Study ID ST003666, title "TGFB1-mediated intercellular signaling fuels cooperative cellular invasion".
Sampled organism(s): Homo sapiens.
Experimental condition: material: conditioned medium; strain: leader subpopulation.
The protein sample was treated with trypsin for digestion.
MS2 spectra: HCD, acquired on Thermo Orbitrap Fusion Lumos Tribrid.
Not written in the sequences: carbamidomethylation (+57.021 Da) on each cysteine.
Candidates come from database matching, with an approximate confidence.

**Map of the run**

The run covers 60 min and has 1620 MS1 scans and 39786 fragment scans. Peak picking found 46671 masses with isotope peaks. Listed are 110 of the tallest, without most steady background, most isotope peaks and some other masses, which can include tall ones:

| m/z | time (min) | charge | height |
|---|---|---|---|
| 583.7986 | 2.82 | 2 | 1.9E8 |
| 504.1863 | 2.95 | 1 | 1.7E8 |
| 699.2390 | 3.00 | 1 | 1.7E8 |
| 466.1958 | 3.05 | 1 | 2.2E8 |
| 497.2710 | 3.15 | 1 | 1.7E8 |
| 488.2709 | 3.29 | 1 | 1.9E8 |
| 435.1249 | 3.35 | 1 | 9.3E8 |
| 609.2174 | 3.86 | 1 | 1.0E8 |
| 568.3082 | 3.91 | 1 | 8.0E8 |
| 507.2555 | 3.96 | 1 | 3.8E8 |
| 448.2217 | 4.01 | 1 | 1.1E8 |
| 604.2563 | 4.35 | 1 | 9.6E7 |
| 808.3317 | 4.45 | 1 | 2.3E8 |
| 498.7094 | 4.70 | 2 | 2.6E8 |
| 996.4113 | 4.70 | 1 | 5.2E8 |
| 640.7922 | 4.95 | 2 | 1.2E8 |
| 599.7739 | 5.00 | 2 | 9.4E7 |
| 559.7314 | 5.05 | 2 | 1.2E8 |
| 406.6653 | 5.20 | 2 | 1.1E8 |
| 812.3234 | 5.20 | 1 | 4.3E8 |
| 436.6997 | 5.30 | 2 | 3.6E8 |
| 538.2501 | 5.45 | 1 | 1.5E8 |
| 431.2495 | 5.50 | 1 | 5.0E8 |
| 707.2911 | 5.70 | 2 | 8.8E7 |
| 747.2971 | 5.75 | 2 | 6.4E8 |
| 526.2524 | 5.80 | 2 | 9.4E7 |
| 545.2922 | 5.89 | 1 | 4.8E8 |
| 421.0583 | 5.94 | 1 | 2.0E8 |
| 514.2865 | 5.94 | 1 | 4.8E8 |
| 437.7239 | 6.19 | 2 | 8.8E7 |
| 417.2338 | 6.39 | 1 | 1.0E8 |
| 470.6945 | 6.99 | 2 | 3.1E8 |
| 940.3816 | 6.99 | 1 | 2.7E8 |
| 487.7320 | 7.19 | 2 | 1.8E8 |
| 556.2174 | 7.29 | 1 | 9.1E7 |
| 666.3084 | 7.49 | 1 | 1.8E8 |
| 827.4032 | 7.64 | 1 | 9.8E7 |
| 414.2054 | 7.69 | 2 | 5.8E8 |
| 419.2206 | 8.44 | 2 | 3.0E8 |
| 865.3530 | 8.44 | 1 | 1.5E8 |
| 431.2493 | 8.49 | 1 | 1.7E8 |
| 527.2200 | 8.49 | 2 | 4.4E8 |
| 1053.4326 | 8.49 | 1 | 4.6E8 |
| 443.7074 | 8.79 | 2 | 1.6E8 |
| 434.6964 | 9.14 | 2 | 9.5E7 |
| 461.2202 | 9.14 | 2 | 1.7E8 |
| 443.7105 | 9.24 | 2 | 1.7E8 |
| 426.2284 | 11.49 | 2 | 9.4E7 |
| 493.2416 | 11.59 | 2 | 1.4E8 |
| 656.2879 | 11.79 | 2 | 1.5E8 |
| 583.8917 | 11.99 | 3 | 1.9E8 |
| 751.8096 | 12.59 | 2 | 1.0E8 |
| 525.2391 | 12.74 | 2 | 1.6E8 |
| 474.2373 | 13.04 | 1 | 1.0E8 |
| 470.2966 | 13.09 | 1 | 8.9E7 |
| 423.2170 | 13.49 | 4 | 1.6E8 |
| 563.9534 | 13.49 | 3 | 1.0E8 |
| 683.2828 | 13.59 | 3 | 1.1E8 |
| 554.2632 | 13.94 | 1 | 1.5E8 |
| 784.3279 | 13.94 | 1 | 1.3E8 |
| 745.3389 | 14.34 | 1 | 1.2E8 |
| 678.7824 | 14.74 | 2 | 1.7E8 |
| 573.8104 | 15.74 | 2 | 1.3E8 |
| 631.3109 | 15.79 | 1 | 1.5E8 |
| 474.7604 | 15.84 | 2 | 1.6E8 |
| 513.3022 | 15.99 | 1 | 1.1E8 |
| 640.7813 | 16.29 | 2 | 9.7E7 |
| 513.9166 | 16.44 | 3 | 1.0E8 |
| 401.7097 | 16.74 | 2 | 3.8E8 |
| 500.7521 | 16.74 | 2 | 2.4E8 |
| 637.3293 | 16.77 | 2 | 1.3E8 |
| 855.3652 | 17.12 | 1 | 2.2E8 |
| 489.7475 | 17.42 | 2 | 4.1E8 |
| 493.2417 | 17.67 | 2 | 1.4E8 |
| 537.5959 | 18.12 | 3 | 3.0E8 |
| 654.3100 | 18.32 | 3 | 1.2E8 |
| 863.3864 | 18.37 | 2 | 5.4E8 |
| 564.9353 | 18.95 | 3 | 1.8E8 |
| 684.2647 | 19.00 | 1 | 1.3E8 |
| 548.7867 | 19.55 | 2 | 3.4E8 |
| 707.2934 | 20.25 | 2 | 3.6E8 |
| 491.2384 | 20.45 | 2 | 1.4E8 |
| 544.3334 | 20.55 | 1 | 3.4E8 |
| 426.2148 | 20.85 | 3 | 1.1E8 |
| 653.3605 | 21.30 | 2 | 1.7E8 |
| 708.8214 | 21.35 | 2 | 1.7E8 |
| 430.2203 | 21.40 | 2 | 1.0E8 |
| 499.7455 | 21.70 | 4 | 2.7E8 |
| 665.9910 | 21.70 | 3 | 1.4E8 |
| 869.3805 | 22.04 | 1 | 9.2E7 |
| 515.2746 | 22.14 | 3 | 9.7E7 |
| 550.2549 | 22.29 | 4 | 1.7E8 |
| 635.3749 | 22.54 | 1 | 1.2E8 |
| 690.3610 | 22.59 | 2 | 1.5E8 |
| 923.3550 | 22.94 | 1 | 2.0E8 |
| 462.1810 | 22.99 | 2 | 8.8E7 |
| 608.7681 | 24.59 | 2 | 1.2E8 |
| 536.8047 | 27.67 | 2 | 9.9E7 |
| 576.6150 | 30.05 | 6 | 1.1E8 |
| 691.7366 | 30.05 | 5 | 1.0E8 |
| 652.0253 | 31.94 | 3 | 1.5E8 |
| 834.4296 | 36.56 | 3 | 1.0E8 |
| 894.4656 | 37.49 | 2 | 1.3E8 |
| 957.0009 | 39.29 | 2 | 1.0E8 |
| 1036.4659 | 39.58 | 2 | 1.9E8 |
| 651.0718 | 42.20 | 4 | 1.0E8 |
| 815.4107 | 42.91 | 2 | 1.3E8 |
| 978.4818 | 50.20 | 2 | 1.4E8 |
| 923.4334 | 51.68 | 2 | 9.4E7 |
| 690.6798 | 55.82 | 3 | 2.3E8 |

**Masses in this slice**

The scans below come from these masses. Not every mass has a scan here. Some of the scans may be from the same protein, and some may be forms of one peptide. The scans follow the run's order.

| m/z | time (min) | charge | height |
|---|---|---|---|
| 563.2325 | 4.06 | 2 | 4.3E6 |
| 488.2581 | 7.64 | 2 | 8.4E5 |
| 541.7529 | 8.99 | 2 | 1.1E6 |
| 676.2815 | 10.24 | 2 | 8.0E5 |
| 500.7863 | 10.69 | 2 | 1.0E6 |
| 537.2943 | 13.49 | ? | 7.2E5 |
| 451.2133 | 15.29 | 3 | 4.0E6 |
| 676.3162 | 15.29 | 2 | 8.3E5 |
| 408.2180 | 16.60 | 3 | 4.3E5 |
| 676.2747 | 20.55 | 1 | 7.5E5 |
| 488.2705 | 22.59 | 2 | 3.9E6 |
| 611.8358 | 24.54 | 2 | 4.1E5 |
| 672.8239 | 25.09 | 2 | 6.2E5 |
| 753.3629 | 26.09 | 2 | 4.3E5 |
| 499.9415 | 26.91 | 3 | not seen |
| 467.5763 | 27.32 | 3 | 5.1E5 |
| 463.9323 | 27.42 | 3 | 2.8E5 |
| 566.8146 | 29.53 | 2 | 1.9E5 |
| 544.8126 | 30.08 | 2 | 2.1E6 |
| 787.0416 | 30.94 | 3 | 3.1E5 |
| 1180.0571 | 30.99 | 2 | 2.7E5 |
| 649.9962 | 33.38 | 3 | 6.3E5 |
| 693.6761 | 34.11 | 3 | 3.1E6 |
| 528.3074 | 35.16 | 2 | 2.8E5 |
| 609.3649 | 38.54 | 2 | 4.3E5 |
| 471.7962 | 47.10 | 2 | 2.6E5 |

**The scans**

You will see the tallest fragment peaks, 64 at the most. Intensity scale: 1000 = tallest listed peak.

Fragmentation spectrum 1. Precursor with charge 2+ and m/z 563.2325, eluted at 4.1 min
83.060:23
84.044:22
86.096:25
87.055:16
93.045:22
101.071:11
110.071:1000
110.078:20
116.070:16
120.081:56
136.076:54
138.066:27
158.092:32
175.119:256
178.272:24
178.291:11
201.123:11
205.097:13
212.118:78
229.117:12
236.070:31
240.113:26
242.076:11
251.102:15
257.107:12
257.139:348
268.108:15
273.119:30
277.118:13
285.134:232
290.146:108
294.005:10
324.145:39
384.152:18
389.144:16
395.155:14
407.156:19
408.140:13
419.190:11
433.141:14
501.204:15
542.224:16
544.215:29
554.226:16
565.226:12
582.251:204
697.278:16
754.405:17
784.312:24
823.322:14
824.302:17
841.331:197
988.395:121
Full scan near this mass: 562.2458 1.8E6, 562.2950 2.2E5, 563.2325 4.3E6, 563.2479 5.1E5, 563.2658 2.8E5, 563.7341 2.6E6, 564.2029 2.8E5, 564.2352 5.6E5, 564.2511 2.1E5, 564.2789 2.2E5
Peak annotations:
175.12: y1
290.15: y2
419.19: y3
582.25: y4
697.28: y5
784.31: y6
841.33: y7
988.40: y8
285.13: b2
544.22: b5
158.09: y1-NH3
273.12: y2-NH3
565.23: y4-NH3
823.32: y7-H2O
824.30: y7-NH3
324.15: b3-H2O
257.14: a2
554.23: precursor-H2O²⁺
205.10: int(FG)
407.16: int(FGSD)
408.14: int(DYE)
84.04: immonium E-H2O
110.07: immonium H
120.08: immonium F
136.08: immonium Y
Candidates:
1) HFGSDYEDR (confident)
Source protein: Major prion protein (PRNP, P04156)

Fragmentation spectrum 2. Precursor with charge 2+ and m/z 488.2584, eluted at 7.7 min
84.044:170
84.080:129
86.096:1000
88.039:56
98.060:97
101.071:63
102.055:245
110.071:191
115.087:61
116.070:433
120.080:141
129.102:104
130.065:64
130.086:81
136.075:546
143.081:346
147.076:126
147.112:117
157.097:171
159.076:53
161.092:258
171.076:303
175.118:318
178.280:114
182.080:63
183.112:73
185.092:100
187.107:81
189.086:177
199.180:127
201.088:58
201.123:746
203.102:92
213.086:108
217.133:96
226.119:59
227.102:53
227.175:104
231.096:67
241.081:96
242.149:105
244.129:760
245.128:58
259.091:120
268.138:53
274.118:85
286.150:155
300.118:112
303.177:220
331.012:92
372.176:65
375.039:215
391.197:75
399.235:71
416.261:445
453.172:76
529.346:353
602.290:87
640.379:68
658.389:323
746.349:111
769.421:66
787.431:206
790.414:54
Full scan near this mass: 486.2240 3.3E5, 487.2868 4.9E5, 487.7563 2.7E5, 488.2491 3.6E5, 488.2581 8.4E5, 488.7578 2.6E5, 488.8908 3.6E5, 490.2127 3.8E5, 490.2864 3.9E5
Peak annotations:
175.12: y1
303.18: y2
416.26: y3
529.35: y4
658.39: y5
787.43: y6
189.09: b2
286.15: y2-NH3
399.24: y3-NH3
640.38: y5-H2O
769.42: y6-H2O
171.08: b2-H2O
300.12: b3-H2O
161.09: a2
372.18: int(EEI)
84.04: immonium E-H2O
86.10: immonium L/I
101.07: immonium Q
102.06: immonium E
Candidates:
1) STEEIIQR (confident)
Source protein: 26S proteasome regulatory subunit 6A (PSMC3, P17980)

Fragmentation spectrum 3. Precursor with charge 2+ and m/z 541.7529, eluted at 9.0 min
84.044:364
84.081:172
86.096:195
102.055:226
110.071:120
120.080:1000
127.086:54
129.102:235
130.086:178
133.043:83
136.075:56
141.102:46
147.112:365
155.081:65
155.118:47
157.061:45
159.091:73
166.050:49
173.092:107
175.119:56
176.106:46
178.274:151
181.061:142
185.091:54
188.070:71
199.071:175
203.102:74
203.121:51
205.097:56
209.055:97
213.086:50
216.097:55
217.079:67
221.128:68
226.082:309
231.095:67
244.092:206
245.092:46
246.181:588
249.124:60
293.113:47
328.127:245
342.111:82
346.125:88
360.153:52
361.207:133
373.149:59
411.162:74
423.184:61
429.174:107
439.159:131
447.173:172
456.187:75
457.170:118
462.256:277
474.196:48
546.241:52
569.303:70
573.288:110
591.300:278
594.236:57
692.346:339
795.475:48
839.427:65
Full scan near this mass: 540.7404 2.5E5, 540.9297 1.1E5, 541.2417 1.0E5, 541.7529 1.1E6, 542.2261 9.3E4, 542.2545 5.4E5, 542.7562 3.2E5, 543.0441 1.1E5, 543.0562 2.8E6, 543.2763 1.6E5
Peak annotations:
147.11: y1
246.18: y2
361.21: y3
462.26: y4
591.30: y5
692.35: y6
244.09: b2
129.10: y1-H2O
130.09: y1-NH3
573.29: y5-H2O
226.08: b2-H2O
373.15: b3-H2O
474.20: b4-H2O
102.06: a1
216.10: a2
199.07: int(TD-H2O)
217.08: int(TD)
221.13: int(FT-CO)
249.12: int(FT)
346.13: int(ETD)
447.17: int(TETD)
84.04: immonium E-H2O
84.08: immonium K-NH3
120.08: immonium F
Candidates:
1) ENFTETDVK (confident)
Source protein: Major prion protein (PRNP, P04156)

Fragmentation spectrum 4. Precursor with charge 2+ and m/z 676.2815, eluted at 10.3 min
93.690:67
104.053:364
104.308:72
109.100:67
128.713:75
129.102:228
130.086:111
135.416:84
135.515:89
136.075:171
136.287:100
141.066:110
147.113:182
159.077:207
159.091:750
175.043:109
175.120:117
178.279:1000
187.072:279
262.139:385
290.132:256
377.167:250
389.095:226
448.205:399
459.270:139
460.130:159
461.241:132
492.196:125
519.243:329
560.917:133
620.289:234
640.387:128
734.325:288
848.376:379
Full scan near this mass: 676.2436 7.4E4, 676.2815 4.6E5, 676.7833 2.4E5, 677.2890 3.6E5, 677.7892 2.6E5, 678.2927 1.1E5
Peak annotations:
147.11: y1
262.14: y2
377.17: y3
448.21: y4
519.24: y5
620.29: y6
734.33: y7
848.38: y8
187.07: b2
129.10: y1-H2O
130.09: y1-NH3
159.08: a2
104.05: immonium M
159.09: immonium W
Candidates:
1) GEMWNNTAADDK (confident)
Source protein: High mobility group protein B1 (HMGB1, P09429) (or a close relative)

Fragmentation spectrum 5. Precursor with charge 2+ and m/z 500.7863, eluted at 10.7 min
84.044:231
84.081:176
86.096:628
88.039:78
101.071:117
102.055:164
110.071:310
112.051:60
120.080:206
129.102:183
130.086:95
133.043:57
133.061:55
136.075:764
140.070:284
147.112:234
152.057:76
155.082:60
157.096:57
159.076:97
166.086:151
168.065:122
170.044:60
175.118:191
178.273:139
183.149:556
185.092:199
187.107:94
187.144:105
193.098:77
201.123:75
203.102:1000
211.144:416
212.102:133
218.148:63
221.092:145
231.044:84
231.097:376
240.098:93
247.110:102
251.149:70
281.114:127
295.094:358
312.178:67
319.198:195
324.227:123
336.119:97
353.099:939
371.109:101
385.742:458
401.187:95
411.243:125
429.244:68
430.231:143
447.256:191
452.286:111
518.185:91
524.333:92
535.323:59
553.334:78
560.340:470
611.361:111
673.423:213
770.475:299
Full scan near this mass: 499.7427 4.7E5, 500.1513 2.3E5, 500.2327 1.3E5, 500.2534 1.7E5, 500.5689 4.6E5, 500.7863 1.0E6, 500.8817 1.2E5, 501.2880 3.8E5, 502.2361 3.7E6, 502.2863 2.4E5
Peak annotations:
147.11: y1
218.15: y2
319.20: y3
447.26: y4
560.34: y5
673.42: y6
770.48: y7
385.74: y7²⁺
231.10: b2
129.10: y1-H2O
130.09: y1-NH3
201.12: y2-NH3
429.24: y4-H2O
430.23: y4-NH3
203.10: a2
324.23: int(PLI)
452.29: int(PLIQ)
553.33: int(PLIQT)
84.04: immonium E-H2O
84.08: immonium K-NH3
86.10: immonium L/I
101.07: immonium Q
102.06: immonium E
Candidates:
1) TEPLIQTAK (confident)
Source protein: T-complex protein 1 subunit epsilon (CCT5, P48643)

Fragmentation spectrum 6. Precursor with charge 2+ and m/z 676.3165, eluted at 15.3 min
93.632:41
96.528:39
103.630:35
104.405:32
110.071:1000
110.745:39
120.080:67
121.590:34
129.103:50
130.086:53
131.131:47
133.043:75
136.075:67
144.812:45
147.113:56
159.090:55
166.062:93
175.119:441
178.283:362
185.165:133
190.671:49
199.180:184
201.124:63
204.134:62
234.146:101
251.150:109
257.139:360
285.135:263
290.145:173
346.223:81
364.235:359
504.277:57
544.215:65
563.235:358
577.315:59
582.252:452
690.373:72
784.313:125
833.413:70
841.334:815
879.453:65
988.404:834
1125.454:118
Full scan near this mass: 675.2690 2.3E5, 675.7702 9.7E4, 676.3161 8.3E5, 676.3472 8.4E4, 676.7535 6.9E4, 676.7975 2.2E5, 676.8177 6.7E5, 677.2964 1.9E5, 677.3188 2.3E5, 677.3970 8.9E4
Relative to scan 1, the neutral mass is about 226.17 Da heavier. Recurring here: scan 1's y1, y2, y4, y6, y7 and y8.
Peak annotations:
175.12: y1
290.15: y2
582.25: y4
784.31: y6
841.33: y7
988.40: y8
1125.45: y9
563.24: y9²⁺
364.24: b3
346.22: b3-H2O
199.18: a2
251.15: int(IH)
257.14: int(HF-CO)
285.14: int(HF)
110.07: immonium H
120.08: immonium F
136.08: immonium Y
Candidates:
1) IIHFGSDYEDR (confident)
Source protein: Major prion protein (PRNP, P04156)

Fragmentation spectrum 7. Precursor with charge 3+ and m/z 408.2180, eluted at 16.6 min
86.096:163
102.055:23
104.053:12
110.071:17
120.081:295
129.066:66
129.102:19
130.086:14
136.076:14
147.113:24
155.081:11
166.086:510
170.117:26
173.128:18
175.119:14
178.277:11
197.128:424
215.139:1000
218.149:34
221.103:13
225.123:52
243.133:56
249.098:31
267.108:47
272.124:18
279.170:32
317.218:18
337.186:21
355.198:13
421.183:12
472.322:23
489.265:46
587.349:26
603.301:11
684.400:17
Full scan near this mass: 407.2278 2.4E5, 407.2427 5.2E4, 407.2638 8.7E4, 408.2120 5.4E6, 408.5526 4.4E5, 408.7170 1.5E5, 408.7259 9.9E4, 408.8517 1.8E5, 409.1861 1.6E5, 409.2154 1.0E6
Peak annotations:
147.11: y1
218.15: y2
317.22: y3
489.27: y5
267.11: b2
421.18: b4
129.10: y1-H2O
130.09: y1-NH3
249.10: b2-H2O
102.06: a1
86.10: immonium L/I
110.07: immonium H
Candidates:
1) EHPGLSIGDVAK (fairly confident)
Source protein: High mobility group protein B1 (HMGB1, P09429) (or a close relative)

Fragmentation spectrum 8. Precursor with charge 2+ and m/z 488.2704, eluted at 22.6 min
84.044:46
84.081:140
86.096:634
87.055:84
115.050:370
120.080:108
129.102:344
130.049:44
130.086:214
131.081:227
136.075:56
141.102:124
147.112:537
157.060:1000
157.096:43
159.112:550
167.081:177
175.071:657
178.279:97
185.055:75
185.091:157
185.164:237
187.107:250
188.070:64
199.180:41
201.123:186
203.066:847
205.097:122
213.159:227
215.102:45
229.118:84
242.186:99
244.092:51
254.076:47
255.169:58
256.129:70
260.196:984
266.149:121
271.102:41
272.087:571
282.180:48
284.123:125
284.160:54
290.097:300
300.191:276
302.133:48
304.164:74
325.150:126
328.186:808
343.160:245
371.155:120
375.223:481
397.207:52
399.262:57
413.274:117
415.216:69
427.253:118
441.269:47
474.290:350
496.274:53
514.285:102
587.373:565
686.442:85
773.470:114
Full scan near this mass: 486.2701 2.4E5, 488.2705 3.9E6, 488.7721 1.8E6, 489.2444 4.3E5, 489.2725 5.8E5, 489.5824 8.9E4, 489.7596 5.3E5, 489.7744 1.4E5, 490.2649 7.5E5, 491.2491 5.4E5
Peak annotations:
147.11: y1
260.20: y2
375.22: y3
474.29: y4
587.37: y5
686.44: y6
773.47: y7
203.07: b2
290.10: b3
129.10: y1-H2O
130.09: y1-NH3
242.19: y2-H2O
185.06: b2-H2O
272.09: b3-H2O
371.16: b4-H2O
175.07: a2
159.11: int(SV-CO)
185.16: int(VL-CO)
187.11: int(SV)
201.12: int(DI-CO)
213.16: int(VL)
215.10: int(VD)
229.12: int(DI)
282.18: int(SVL-H2O)
284.12: int(DSV-H2O)
300.19: int(SVL)
302.13: int(DSV)
328.19: int(LVD)
399.26: int(SVLV)
415.22: int(DSVL)
427.25: int(VLVD)
441.27: int(LVDI)
84.08: immonium K-NH3
86.10: immonium L/I
Candidates:
1) SDSVLVDIK (confident)
Source protein: T-complex protein 1 subunit epsilon (CCT5, P48643)

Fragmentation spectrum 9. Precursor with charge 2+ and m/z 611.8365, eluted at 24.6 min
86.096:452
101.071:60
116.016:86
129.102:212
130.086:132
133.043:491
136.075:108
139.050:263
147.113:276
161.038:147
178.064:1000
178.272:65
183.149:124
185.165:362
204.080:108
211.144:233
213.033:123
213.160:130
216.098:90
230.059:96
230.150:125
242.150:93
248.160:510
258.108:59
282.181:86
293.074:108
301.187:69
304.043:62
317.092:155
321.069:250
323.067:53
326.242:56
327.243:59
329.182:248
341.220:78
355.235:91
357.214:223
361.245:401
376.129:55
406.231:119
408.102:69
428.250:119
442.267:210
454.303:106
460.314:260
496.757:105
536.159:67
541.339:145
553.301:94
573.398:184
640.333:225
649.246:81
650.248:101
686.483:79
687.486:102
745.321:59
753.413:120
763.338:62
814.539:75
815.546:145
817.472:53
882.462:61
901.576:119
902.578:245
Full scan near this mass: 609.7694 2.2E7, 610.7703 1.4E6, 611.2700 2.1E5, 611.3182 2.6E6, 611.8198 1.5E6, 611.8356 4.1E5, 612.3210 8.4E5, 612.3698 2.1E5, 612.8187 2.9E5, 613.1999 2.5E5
Peak annotations:
147.11: y1
248.16: y2
406.23: y4
553.30: y5
640.33: y6
753.41: y7
882.46: y8
213.16: b2
341.22: b3
129.10: y1-H2O
130.09: y1-NH3
230.15: y2-H2O
496.76: y9-H2O²⁺
185.17: a2
86.10: immonium L/I
101.07: immonium Q
Candidates:
1) LVQEISFGTTK (confident)
Source protein: T-complex protein 1 subunit epsilon (CCT5, P48643)

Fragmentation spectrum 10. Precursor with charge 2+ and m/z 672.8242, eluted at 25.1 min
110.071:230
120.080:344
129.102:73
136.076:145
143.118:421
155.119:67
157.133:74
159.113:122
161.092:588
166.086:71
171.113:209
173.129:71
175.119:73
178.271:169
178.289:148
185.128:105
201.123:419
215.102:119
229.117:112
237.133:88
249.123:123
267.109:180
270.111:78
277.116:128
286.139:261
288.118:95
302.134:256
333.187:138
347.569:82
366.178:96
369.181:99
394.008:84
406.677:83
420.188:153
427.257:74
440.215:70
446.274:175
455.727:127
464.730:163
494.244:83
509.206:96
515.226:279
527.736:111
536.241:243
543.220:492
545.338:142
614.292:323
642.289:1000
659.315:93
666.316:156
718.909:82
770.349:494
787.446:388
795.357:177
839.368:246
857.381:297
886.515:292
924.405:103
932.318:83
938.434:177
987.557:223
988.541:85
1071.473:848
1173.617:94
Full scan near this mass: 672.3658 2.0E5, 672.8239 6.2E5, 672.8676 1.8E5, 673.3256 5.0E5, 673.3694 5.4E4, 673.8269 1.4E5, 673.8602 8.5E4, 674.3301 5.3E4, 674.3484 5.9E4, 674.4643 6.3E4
Peak annotations:
161.09: y2
277.12: b2
543.22: b4
642.29: b5
770.35: b6
857.38: b7
1071.47: b9
536.24: b9²⁺
839.37: b7-H2O
420.19: b7-H2O²⁺
938.43: b8-H2O
249.12: a2
515.23: a4
614.29: a5
157.13: int(IA-CO)
185.13: int(IA)
201.12: int(DI-CO)
215.10: int(VD)
229.12: int(DI)
237.13: int(HV)
267.11: int(EH)
302.13: int(SVD)
366.18: int(EHV)
110.07: immonium H
120.08: immonium F
Candidates:
1) FEEHVQSVDIAA (confident)
Source protein: Elongation factor 1-delta (EEF1D, P29692)

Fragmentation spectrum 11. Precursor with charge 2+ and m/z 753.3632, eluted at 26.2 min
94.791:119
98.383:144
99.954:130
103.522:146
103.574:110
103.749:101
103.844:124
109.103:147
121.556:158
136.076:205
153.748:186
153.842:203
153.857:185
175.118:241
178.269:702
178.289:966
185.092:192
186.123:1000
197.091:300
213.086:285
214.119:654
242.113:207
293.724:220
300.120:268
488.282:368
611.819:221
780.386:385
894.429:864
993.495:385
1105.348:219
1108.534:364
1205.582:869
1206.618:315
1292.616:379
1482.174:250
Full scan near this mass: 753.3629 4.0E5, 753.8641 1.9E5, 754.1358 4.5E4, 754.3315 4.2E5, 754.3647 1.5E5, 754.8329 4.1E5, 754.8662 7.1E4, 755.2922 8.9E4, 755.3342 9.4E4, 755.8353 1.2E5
Peak annotations:
175.12: y1
488.28: y4
780.39: y6
894.43: y7
993.50: y8
1108.53: y9
1205.58: y10
1292.62: y11
214.12: b2
197.09: b2-NH3
186.12: a2
185.09: int(SP)
213.09: int(PD)
300.12: int(SPD)
136.08: immonium Y
Candidates:
1) NVSPDVNYEELAR (confident)
Source protein: 26S proteasome regulatory subunit 6A (PSMC3, P17980)

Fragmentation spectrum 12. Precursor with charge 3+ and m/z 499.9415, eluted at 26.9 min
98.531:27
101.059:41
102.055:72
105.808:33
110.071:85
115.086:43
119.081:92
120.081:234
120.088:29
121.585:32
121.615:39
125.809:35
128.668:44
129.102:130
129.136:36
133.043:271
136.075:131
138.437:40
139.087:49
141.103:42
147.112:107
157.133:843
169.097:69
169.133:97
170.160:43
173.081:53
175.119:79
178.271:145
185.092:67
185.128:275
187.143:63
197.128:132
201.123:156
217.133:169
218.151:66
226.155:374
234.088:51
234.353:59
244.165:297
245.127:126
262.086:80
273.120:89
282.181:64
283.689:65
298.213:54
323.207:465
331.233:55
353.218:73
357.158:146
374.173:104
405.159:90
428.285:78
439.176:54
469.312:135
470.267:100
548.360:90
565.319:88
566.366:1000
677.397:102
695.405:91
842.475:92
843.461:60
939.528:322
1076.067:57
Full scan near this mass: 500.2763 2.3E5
Peak annotations:
147.11: y1
244.17: y2
469.31: y4
566.37: y5
283.69: y5²⁺
695.41: y6
842.48: y7
939.53: y8
470.27: y8²⁺
185.13: b2
298.21: b3
129.10: y1-H2O
226.16: y2-H2O
677.40: y6-H2O
157.13: a2
217.13: int(PF-CO)
234.09: int(TC-CO)
245.13: int(PF)
262.09: int(TC)
323.21: int(PPK)
374.17: int(PFE)
405.16: int(CPF)
102.06: immonium E
120.08: immonium F
133.04: immonium C(cam)
Candidates:
1) AILTCPFEPPKPK (confident)
Source protein: T-complex protein 1 subunit epsilon (CCT5, P48643)

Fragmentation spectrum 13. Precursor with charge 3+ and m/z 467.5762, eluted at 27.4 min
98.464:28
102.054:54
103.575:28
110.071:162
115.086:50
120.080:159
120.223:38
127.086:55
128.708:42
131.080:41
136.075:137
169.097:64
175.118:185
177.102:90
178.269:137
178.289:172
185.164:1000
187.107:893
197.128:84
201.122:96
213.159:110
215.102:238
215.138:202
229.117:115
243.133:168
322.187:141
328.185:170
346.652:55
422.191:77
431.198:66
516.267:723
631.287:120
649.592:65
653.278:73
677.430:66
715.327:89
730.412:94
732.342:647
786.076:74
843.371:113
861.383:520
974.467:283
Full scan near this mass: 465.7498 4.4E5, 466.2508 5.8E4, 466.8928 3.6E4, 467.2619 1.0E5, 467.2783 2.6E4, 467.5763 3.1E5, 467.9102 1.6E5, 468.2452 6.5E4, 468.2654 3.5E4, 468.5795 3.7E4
Peak annotations:
175.12: y1
322.19: y2
516.27: y4
631.29: y5
732.34: y6
861.38: y7
431.20: y7²⁺
974.47: y8
213.16: b2
328.19: b3
843.37: y7-H2O
422.19: y7-H2O²⁺
185.16: a2
187.11: int(DV-CO)
201.12: int(ID-CO)
215.10: int(DV)
215.14: int(LE-CO)
229.12: int(ID)
243.13: int(LE)
102.05: immonium E
110.07: immonium H
120.08: immonium F
Candidates:
1) VIDVLETDGHFR (confident)
Source protein: Nucleobindin-1 (NUCB1, Q02818)

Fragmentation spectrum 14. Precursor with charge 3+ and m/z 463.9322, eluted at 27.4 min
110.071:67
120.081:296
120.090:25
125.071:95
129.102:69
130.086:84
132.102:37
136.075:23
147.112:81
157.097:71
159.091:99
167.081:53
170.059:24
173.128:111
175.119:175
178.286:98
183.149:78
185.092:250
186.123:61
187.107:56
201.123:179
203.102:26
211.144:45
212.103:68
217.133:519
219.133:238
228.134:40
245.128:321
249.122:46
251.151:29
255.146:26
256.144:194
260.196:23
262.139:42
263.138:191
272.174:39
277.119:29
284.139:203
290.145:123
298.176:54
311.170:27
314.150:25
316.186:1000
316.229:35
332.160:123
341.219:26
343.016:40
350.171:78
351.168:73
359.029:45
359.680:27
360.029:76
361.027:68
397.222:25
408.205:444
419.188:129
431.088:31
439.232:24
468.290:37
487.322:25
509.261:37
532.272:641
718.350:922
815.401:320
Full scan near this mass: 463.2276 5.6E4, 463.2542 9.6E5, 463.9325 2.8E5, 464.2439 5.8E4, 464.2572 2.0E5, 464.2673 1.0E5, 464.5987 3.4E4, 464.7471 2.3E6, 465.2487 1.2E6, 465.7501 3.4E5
Peak annotations:
147.11: y1
260.20: y2
487.32: y4
212.10: b2
311.17: b3
439.23: b4
509.26: b9²⁺
129.10: y1-H2O
130.09: y1-NH3
110.07: immonium H
Candidates:
1) PNVQVDHLNLLK (leaning)
Source protein: Nucleobindin-1 (NUCB1, Q02818), if the peptide is right

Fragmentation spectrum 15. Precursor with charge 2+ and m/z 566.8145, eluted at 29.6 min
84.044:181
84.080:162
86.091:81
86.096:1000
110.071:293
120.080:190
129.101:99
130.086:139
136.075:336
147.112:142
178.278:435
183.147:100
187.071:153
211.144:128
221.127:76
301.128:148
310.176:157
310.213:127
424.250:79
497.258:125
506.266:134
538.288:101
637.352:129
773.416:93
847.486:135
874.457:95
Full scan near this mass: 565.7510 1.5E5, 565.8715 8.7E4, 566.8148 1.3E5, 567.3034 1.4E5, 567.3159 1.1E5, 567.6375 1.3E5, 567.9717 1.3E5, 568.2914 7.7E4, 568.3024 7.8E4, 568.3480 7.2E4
Peak annotations:
147.11: y1
310.18: y2
538.29: y4
637.35: y5
847.49: y7
424.25: y7²⁺
187.07: b2
129.10: y1-H2O
130.09: y1-NH3
183.15: int(PL-CO)
211.14: int(PL)
310.21: int(VPL)
84.04: immonium E-H2O
84.08: immonium K-NH3
86.10: immonium L/I
136.08: immonium Y
Candidates:
1) ADVPLVVEYK (confident)
Source protein: Proliferating cell nuclear antigen (PCNA, P12004)

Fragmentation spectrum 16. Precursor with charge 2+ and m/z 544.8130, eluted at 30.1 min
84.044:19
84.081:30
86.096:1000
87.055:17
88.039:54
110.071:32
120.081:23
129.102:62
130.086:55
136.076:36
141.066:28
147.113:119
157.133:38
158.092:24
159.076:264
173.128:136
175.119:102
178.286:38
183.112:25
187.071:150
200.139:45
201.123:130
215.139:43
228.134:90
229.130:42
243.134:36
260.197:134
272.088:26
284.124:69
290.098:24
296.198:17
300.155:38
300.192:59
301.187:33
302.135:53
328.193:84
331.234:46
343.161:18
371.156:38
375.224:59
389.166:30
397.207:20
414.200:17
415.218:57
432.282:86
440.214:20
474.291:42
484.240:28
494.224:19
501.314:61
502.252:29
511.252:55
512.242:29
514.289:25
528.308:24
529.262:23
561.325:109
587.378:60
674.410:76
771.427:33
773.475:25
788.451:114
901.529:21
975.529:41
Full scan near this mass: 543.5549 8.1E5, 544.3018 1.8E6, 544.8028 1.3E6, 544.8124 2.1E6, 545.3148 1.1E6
Against scan 8, the neutral mass is about 113.09 Da heavier. Recurring here: that scan's y1, y2, y3, y4, y5 and y7.
Peak annotations:
147.11: y1
260.20: y2
375.22: y3
474.29: y4
587.38: y5
773.48: y7
975.53: y9
201.12: b2
502.25: b5
129.10: y1-H2O
130.09: y1-NH3
183.11: b2-H2O
484.24: b5-H2O
173.13: a2
272.09: int(SDS-H2O)
284.12: int(DSV-H2O)
290.10: int(SDS)
300.19: int(SVL)
302.14: int(DSV)
389.17: int(SDSV)
415.22: int(DSVL)
84.08: immonium K-NH3
86.10: immonium L/I
88.04: immonium D
Candidates:
1) ISDSVLVDIK (fairly confident)
2) ISDVSLVDIK (doubtful)
Source protein: T-complex protein 1 subunit epsilon (CCT5, P48643)
Further peaks fit a co-eluting peptide: DALNIETAIK (2+, m/z 544.30): b2 187.07, b3 300.16, y3 331.23, b4 414.20, y4 432.28, y5 561.33, y6 674.41, y7 788.45, y8 901.53

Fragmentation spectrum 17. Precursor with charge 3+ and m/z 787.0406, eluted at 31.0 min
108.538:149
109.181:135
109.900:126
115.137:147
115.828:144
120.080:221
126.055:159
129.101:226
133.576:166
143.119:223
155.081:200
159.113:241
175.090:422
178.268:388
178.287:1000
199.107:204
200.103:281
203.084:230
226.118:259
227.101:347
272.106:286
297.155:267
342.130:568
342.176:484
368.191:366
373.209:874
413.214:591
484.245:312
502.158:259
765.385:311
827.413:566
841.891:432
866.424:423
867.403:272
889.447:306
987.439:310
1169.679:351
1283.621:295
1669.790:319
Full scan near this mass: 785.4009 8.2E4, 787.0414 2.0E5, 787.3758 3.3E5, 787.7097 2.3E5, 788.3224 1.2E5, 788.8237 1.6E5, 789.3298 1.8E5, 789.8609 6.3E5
Peak annotations:
373.21: y3
827.41: y7
987.44: y8
200.10: b3
342.18: b5
413.21: b6
484.25: b7
129.10: y1-H2O
342.13: int(PED)
502.16: int(CPED)
Candidates:
1) GAAAAAAPPPPIEEECPEDLPEK (fairly confident)
Source protein: Retrotransposon-derived protein PEG10 (PEG10, Q86TG7)

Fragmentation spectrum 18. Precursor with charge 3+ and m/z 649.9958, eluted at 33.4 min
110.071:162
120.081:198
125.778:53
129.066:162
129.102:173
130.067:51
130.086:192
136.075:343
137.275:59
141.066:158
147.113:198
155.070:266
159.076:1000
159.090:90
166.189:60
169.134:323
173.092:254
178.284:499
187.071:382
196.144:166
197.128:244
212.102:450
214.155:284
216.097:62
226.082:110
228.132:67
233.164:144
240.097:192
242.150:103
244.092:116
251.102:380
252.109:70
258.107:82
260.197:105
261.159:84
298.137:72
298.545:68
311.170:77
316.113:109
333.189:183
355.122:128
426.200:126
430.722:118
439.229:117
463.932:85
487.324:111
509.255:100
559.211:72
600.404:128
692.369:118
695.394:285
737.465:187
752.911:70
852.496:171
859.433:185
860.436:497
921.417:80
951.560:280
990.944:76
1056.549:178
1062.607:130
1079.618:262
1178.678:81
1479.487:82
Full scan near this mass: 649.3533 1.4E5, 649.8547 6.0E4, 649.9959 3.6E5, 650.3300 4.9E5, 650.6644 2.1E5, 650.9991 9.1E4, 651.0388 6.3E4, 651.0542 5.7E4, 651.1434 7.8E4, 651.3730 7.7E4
Peak annotations:
147.11: y1
260.20: y2
487.32: y4
600.40: y5
737.47: y6
852.50: y7
951.56: y8
1079.62: y9
1178.68: y10
695.39: y12²⁺
752.91: y13²⁺
187.07: b2
316.11: b3
129.10: y1-H2O
130.09: y1-NH3
159.08: a2
311.17: int(PNV)
426.20: int(DPNV)
439.23: int(PNVQ)
110.07: immonium H
Candidates:
1) DAEQDPNVQVDHLNLLK (confident)
Source protein: Nucleobindin-1 (NUCB1, Q02818)

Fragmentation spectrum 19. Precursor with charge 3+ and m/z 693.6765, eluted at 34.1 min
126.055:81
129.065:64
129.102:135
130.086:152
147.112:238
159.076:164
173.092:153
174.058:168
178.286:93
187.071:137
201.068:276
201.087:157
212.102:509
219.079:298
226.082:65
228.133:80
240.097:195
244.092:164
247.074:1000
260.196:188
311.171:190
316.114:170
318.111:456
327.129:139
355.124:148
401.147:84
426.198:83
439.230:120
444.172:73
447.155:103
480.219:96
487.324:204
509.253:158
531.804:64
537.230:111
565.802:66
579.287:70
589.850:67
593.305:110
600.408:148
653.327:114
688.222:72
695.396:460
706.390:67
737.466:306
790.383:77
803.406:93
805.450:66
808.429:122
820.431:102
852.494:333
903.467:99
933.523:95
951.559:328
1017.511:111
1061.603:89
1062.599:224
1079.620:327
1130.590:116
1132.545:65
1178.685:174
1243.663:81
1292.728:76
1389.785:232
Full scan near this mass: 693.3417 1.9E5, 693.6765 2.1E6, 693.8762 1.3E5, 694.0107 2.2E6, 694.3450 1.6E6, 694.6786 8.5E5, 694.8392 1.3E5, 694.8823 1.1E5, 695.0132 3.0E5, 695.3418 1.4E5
Compared with scan 18, this peptide measures about 131.04 Da heavier. The peaks in common include scan 18's y4, y5, y6, y7, y8, y9, y10 and y12²⁺. Shifted by that mass: that scan's b2 to 318.11 (b3 here), b3 to 447.16 (b4 here).
Peak annotations:
147.11: y1
260.20: y2
487.32: y4
600.41: y5
737.47: y6
852.49: y7
951.56: y8
1079.62: y9
1178.69: y10
589.85: y10²⁺
1292.73: y11
1389.79: y12
695.40: y12²⁺
247.07: b2
318.11: b3
447.16: b4
129.10: y1-H2O
130.09: y1-NH3
1061.60: y9-H2O
1062.60: y9-NH3
531.80: y9-NH3²⁺
808.43: y14-NH3²⁺
219.08: a2
159.08: int(DA-CO)
173.09: int(AE-CO)
187.07: int(DA)
201.09: int(AE)
212.10: int(PN)
228.13: int(VQ)
244.09: int(QD)
311.17: int(PNV)
316.11: int(DAE)
327.13: int(DPN)
426.20: int(DPNV)
439.23: int(PNVQ)
444.17: int(DAEQ)
480.22: int(QVDH)
653.33: int(PNVQVD)
Candidates:
1) MDAEQDPNVQVDHLNLLK (confident)
Source protein: Nucleobindin-1 (NUCB1, Q02818)

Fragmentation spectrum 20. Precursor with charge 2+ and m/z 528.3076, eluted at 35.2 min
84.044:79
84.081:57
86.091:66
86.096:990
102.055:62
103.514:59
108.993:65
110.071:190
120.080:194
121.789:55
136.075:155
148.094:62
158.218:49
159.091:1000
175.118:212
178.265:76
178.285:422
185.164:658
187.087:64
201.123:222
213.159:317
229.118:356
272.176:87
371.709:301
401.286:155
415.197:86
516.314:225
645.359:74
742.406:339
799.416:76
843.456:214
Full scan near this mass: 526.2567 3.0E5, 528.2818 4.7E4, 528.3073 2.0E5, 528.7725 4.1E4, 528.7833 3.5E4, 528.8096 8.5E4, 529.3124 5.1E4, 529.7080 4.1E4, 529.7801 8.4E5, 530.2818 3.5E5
Peak annotations:
175.12: y1
401.29: y3
516.31: y4
645.36: y5
742.41: y6
371.71: y6²⁺
843.46: y7
213.16: b2
185.16: a2
201.12: int(VT)
229.12: int(DI)
84.04: immonium E-H2O
86.10: immonium L/I
102.06: immonium E
Candidates:
1) IVTPEDILR (confident)
Source protein: Ubiquitin carboxyl-terminal hydrolase 14 (USP14, P54578)

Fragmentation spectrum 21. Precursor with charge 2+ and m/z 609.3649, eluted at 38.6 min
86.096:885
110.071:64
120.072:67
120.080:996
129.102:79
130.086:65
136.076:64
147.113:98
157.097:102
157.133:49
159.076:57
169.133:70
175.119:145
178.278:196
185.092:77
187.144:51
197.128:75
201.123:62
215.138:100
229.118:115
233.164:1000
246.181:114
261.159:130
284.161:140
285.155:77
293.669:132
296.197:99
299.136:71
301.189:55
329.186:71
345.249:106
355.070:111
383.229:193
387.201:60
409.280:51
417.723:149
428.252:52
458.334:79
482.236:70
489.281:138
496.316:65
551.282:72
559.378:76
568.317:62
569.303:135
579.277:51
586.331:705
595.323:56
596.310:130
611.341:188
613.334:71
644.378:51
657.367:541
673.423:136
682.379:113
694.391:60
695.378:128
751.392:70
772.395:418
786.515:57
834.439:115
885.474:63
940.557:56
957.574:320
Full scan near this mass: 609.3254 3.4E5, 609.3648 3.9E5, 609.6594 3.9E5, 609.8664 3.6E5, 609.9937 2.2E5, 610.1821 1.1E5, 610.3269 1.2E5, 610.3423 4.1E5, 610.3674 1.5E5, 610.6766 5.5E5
Peak annotations:
147.11: y1
246.18: y2
345.25: y3
458.33: y4
559.38: y5
673.42: y6
957.57: y9
261.16: b2
129.10: y1-H2O
130.09: y1-NH3
233.16: a2
187.14: int(TL-CO)
197.13: int(TL-H2O)
215.14: int(TL)
285.16: int(IGN)
428.25: int(NTLV)
86.10: immonium L/I
120.08: immonium F
Candidates:
1) FIGNLNTLVVK (confident)
Source protein: Heterogeneous nuclear ribonucleoproteins C1/C2 (HNRNPC, P07910) (or a close relative)

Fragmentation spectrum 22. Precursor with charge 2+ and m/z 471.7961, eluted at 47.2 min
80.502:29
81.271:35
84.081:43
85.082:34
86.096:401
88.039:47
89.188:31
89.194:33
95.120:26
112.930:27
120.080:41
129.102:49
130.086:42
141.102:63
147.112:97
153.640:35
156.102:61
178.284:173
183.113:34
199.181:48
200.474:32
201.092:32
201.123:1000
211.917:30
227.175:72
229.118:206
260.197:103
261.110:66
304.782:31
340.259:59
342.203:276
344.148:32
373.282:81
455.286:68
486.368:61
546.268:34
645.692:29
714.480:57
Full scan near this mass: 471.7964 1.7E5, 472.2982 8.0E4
Peak annotations:
147.11: y1
260.20: y2
373.28: y3
486.37: y4
714.48: y6
229.12: b2
344.15: b3
129.10: y1-H2O
130.09: y1-NH3
88.04: a1
201.12: a2
199.18: int(II-CO)
227.18: int(II)
340.26: int(IIL)
342.20: int(IDI)
455.29: int(IDII)
84.08: immonium K-NH3
86.10: immonium L/I
Candidates:
1) DIDIILLK (confident)
Source protein: Transportin-1 (TNPO1, Q92973)

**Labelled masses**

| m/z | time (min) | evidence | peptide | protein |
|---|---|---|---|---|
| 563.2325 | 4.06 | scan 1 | HFGSDYEDR | PRNP |
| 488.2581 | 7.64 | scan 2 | STEEIIQR | PSMC3 |
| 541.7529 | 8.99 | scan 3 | ENFTETDVK | PRNP |
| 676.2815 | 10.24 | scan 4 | GEMWNNTAADDK | HMGB1 (or a close relative) |
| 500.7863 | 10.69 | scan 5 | TEPLIQTAK | CCT5 |
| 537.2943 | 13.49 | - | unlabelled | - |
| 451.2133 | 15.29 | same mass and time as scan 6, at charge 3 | IIHFGSDYEDR | PRNP |
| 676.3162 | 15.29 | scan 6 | IIHFGSDYEDR | PRNP |
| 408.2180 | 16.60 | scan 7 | EHPGLSIGDVAK | HMGB1 (or a close relative) |
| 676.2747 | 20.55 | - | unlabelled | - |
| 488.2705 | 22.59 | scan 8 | SDSVLVDIK | CCT5 |
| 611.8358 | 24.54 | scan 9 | LVQEISFGTTK | CCT5 |
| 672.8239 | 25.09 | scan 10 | FEEHVQSVDIAA | EEF1D |
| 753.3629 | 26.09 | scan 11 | NVSPDVNYEELAR | PSMC3 |
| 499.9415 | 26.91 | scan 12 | AILTCPFEPPKPK | CCT5 |
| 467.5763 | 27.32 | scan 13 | VIDVLETDGHFR | NUCB1 |
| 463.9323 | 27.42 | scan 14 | PNVQVDHLNLLK (uncertain) | NUCB1, if the peptide is right |
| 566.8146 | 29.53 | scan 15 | ADVPLVVEYK | PCNA |
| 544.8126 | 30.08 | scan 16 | ISDSVLVDIK | CCT5 |
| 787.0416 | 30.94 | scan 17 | GAAAAAAPPPPIEEECPEDLPEK | PEG10 |
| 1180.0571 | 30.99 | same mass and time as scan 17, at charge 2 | GAAAAAAPPPPIEEECPEDLPEK | PEG10 |
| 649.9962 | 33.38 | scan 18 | DAEQDPNVQVDHLNLLK | NUCB1 |
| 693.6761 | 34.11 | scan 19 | MDAEQDPNVQVDHLNLLK | NUCB1 |
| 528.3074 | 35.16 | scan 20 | IVTPEDILR | USP14 |
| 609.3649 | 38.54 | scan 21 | FIGNLNTLVVK | HNRNPC (or a close relative) |
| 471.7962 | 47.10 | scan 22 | DIDIILLK | TNPO1 |

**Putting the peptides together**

- Scans 1, 3 and 6: 3 peptides of Major prion protein (PRNP, P04156). These scans cover residues 138-148 and 196-204 of its 253 residues.
- Scans 2 and 11: 2 peptides of 26S proteasome regulatory subunit 6A (PSMC3, P17980). These scans cover residues 37-44 and 374-386 of its 439 residues.
- Scans 4 and 7: 2 peptides of High mobility group protein B1 (HMGB1, P09429). These scans cover residues 116-127 and 130-141 of its 215 residues. Each could also come from a close relative.
- Scans 5, 8, 9, 12 and 16: 5 peptides of T-complex protein 1 subunit epsilon (CCT5, P48643). These scans cover residues 151-160, 162-170, 249-261 and 358-368 of its 541 residues.
- Scans 13, 18 and 19: 3 peptides of Nucleobindin-1 (NUCB1, Q02818). These scans cover residues 58-69 and 119-136 of its 461 residues. Scan 14 may belong here too.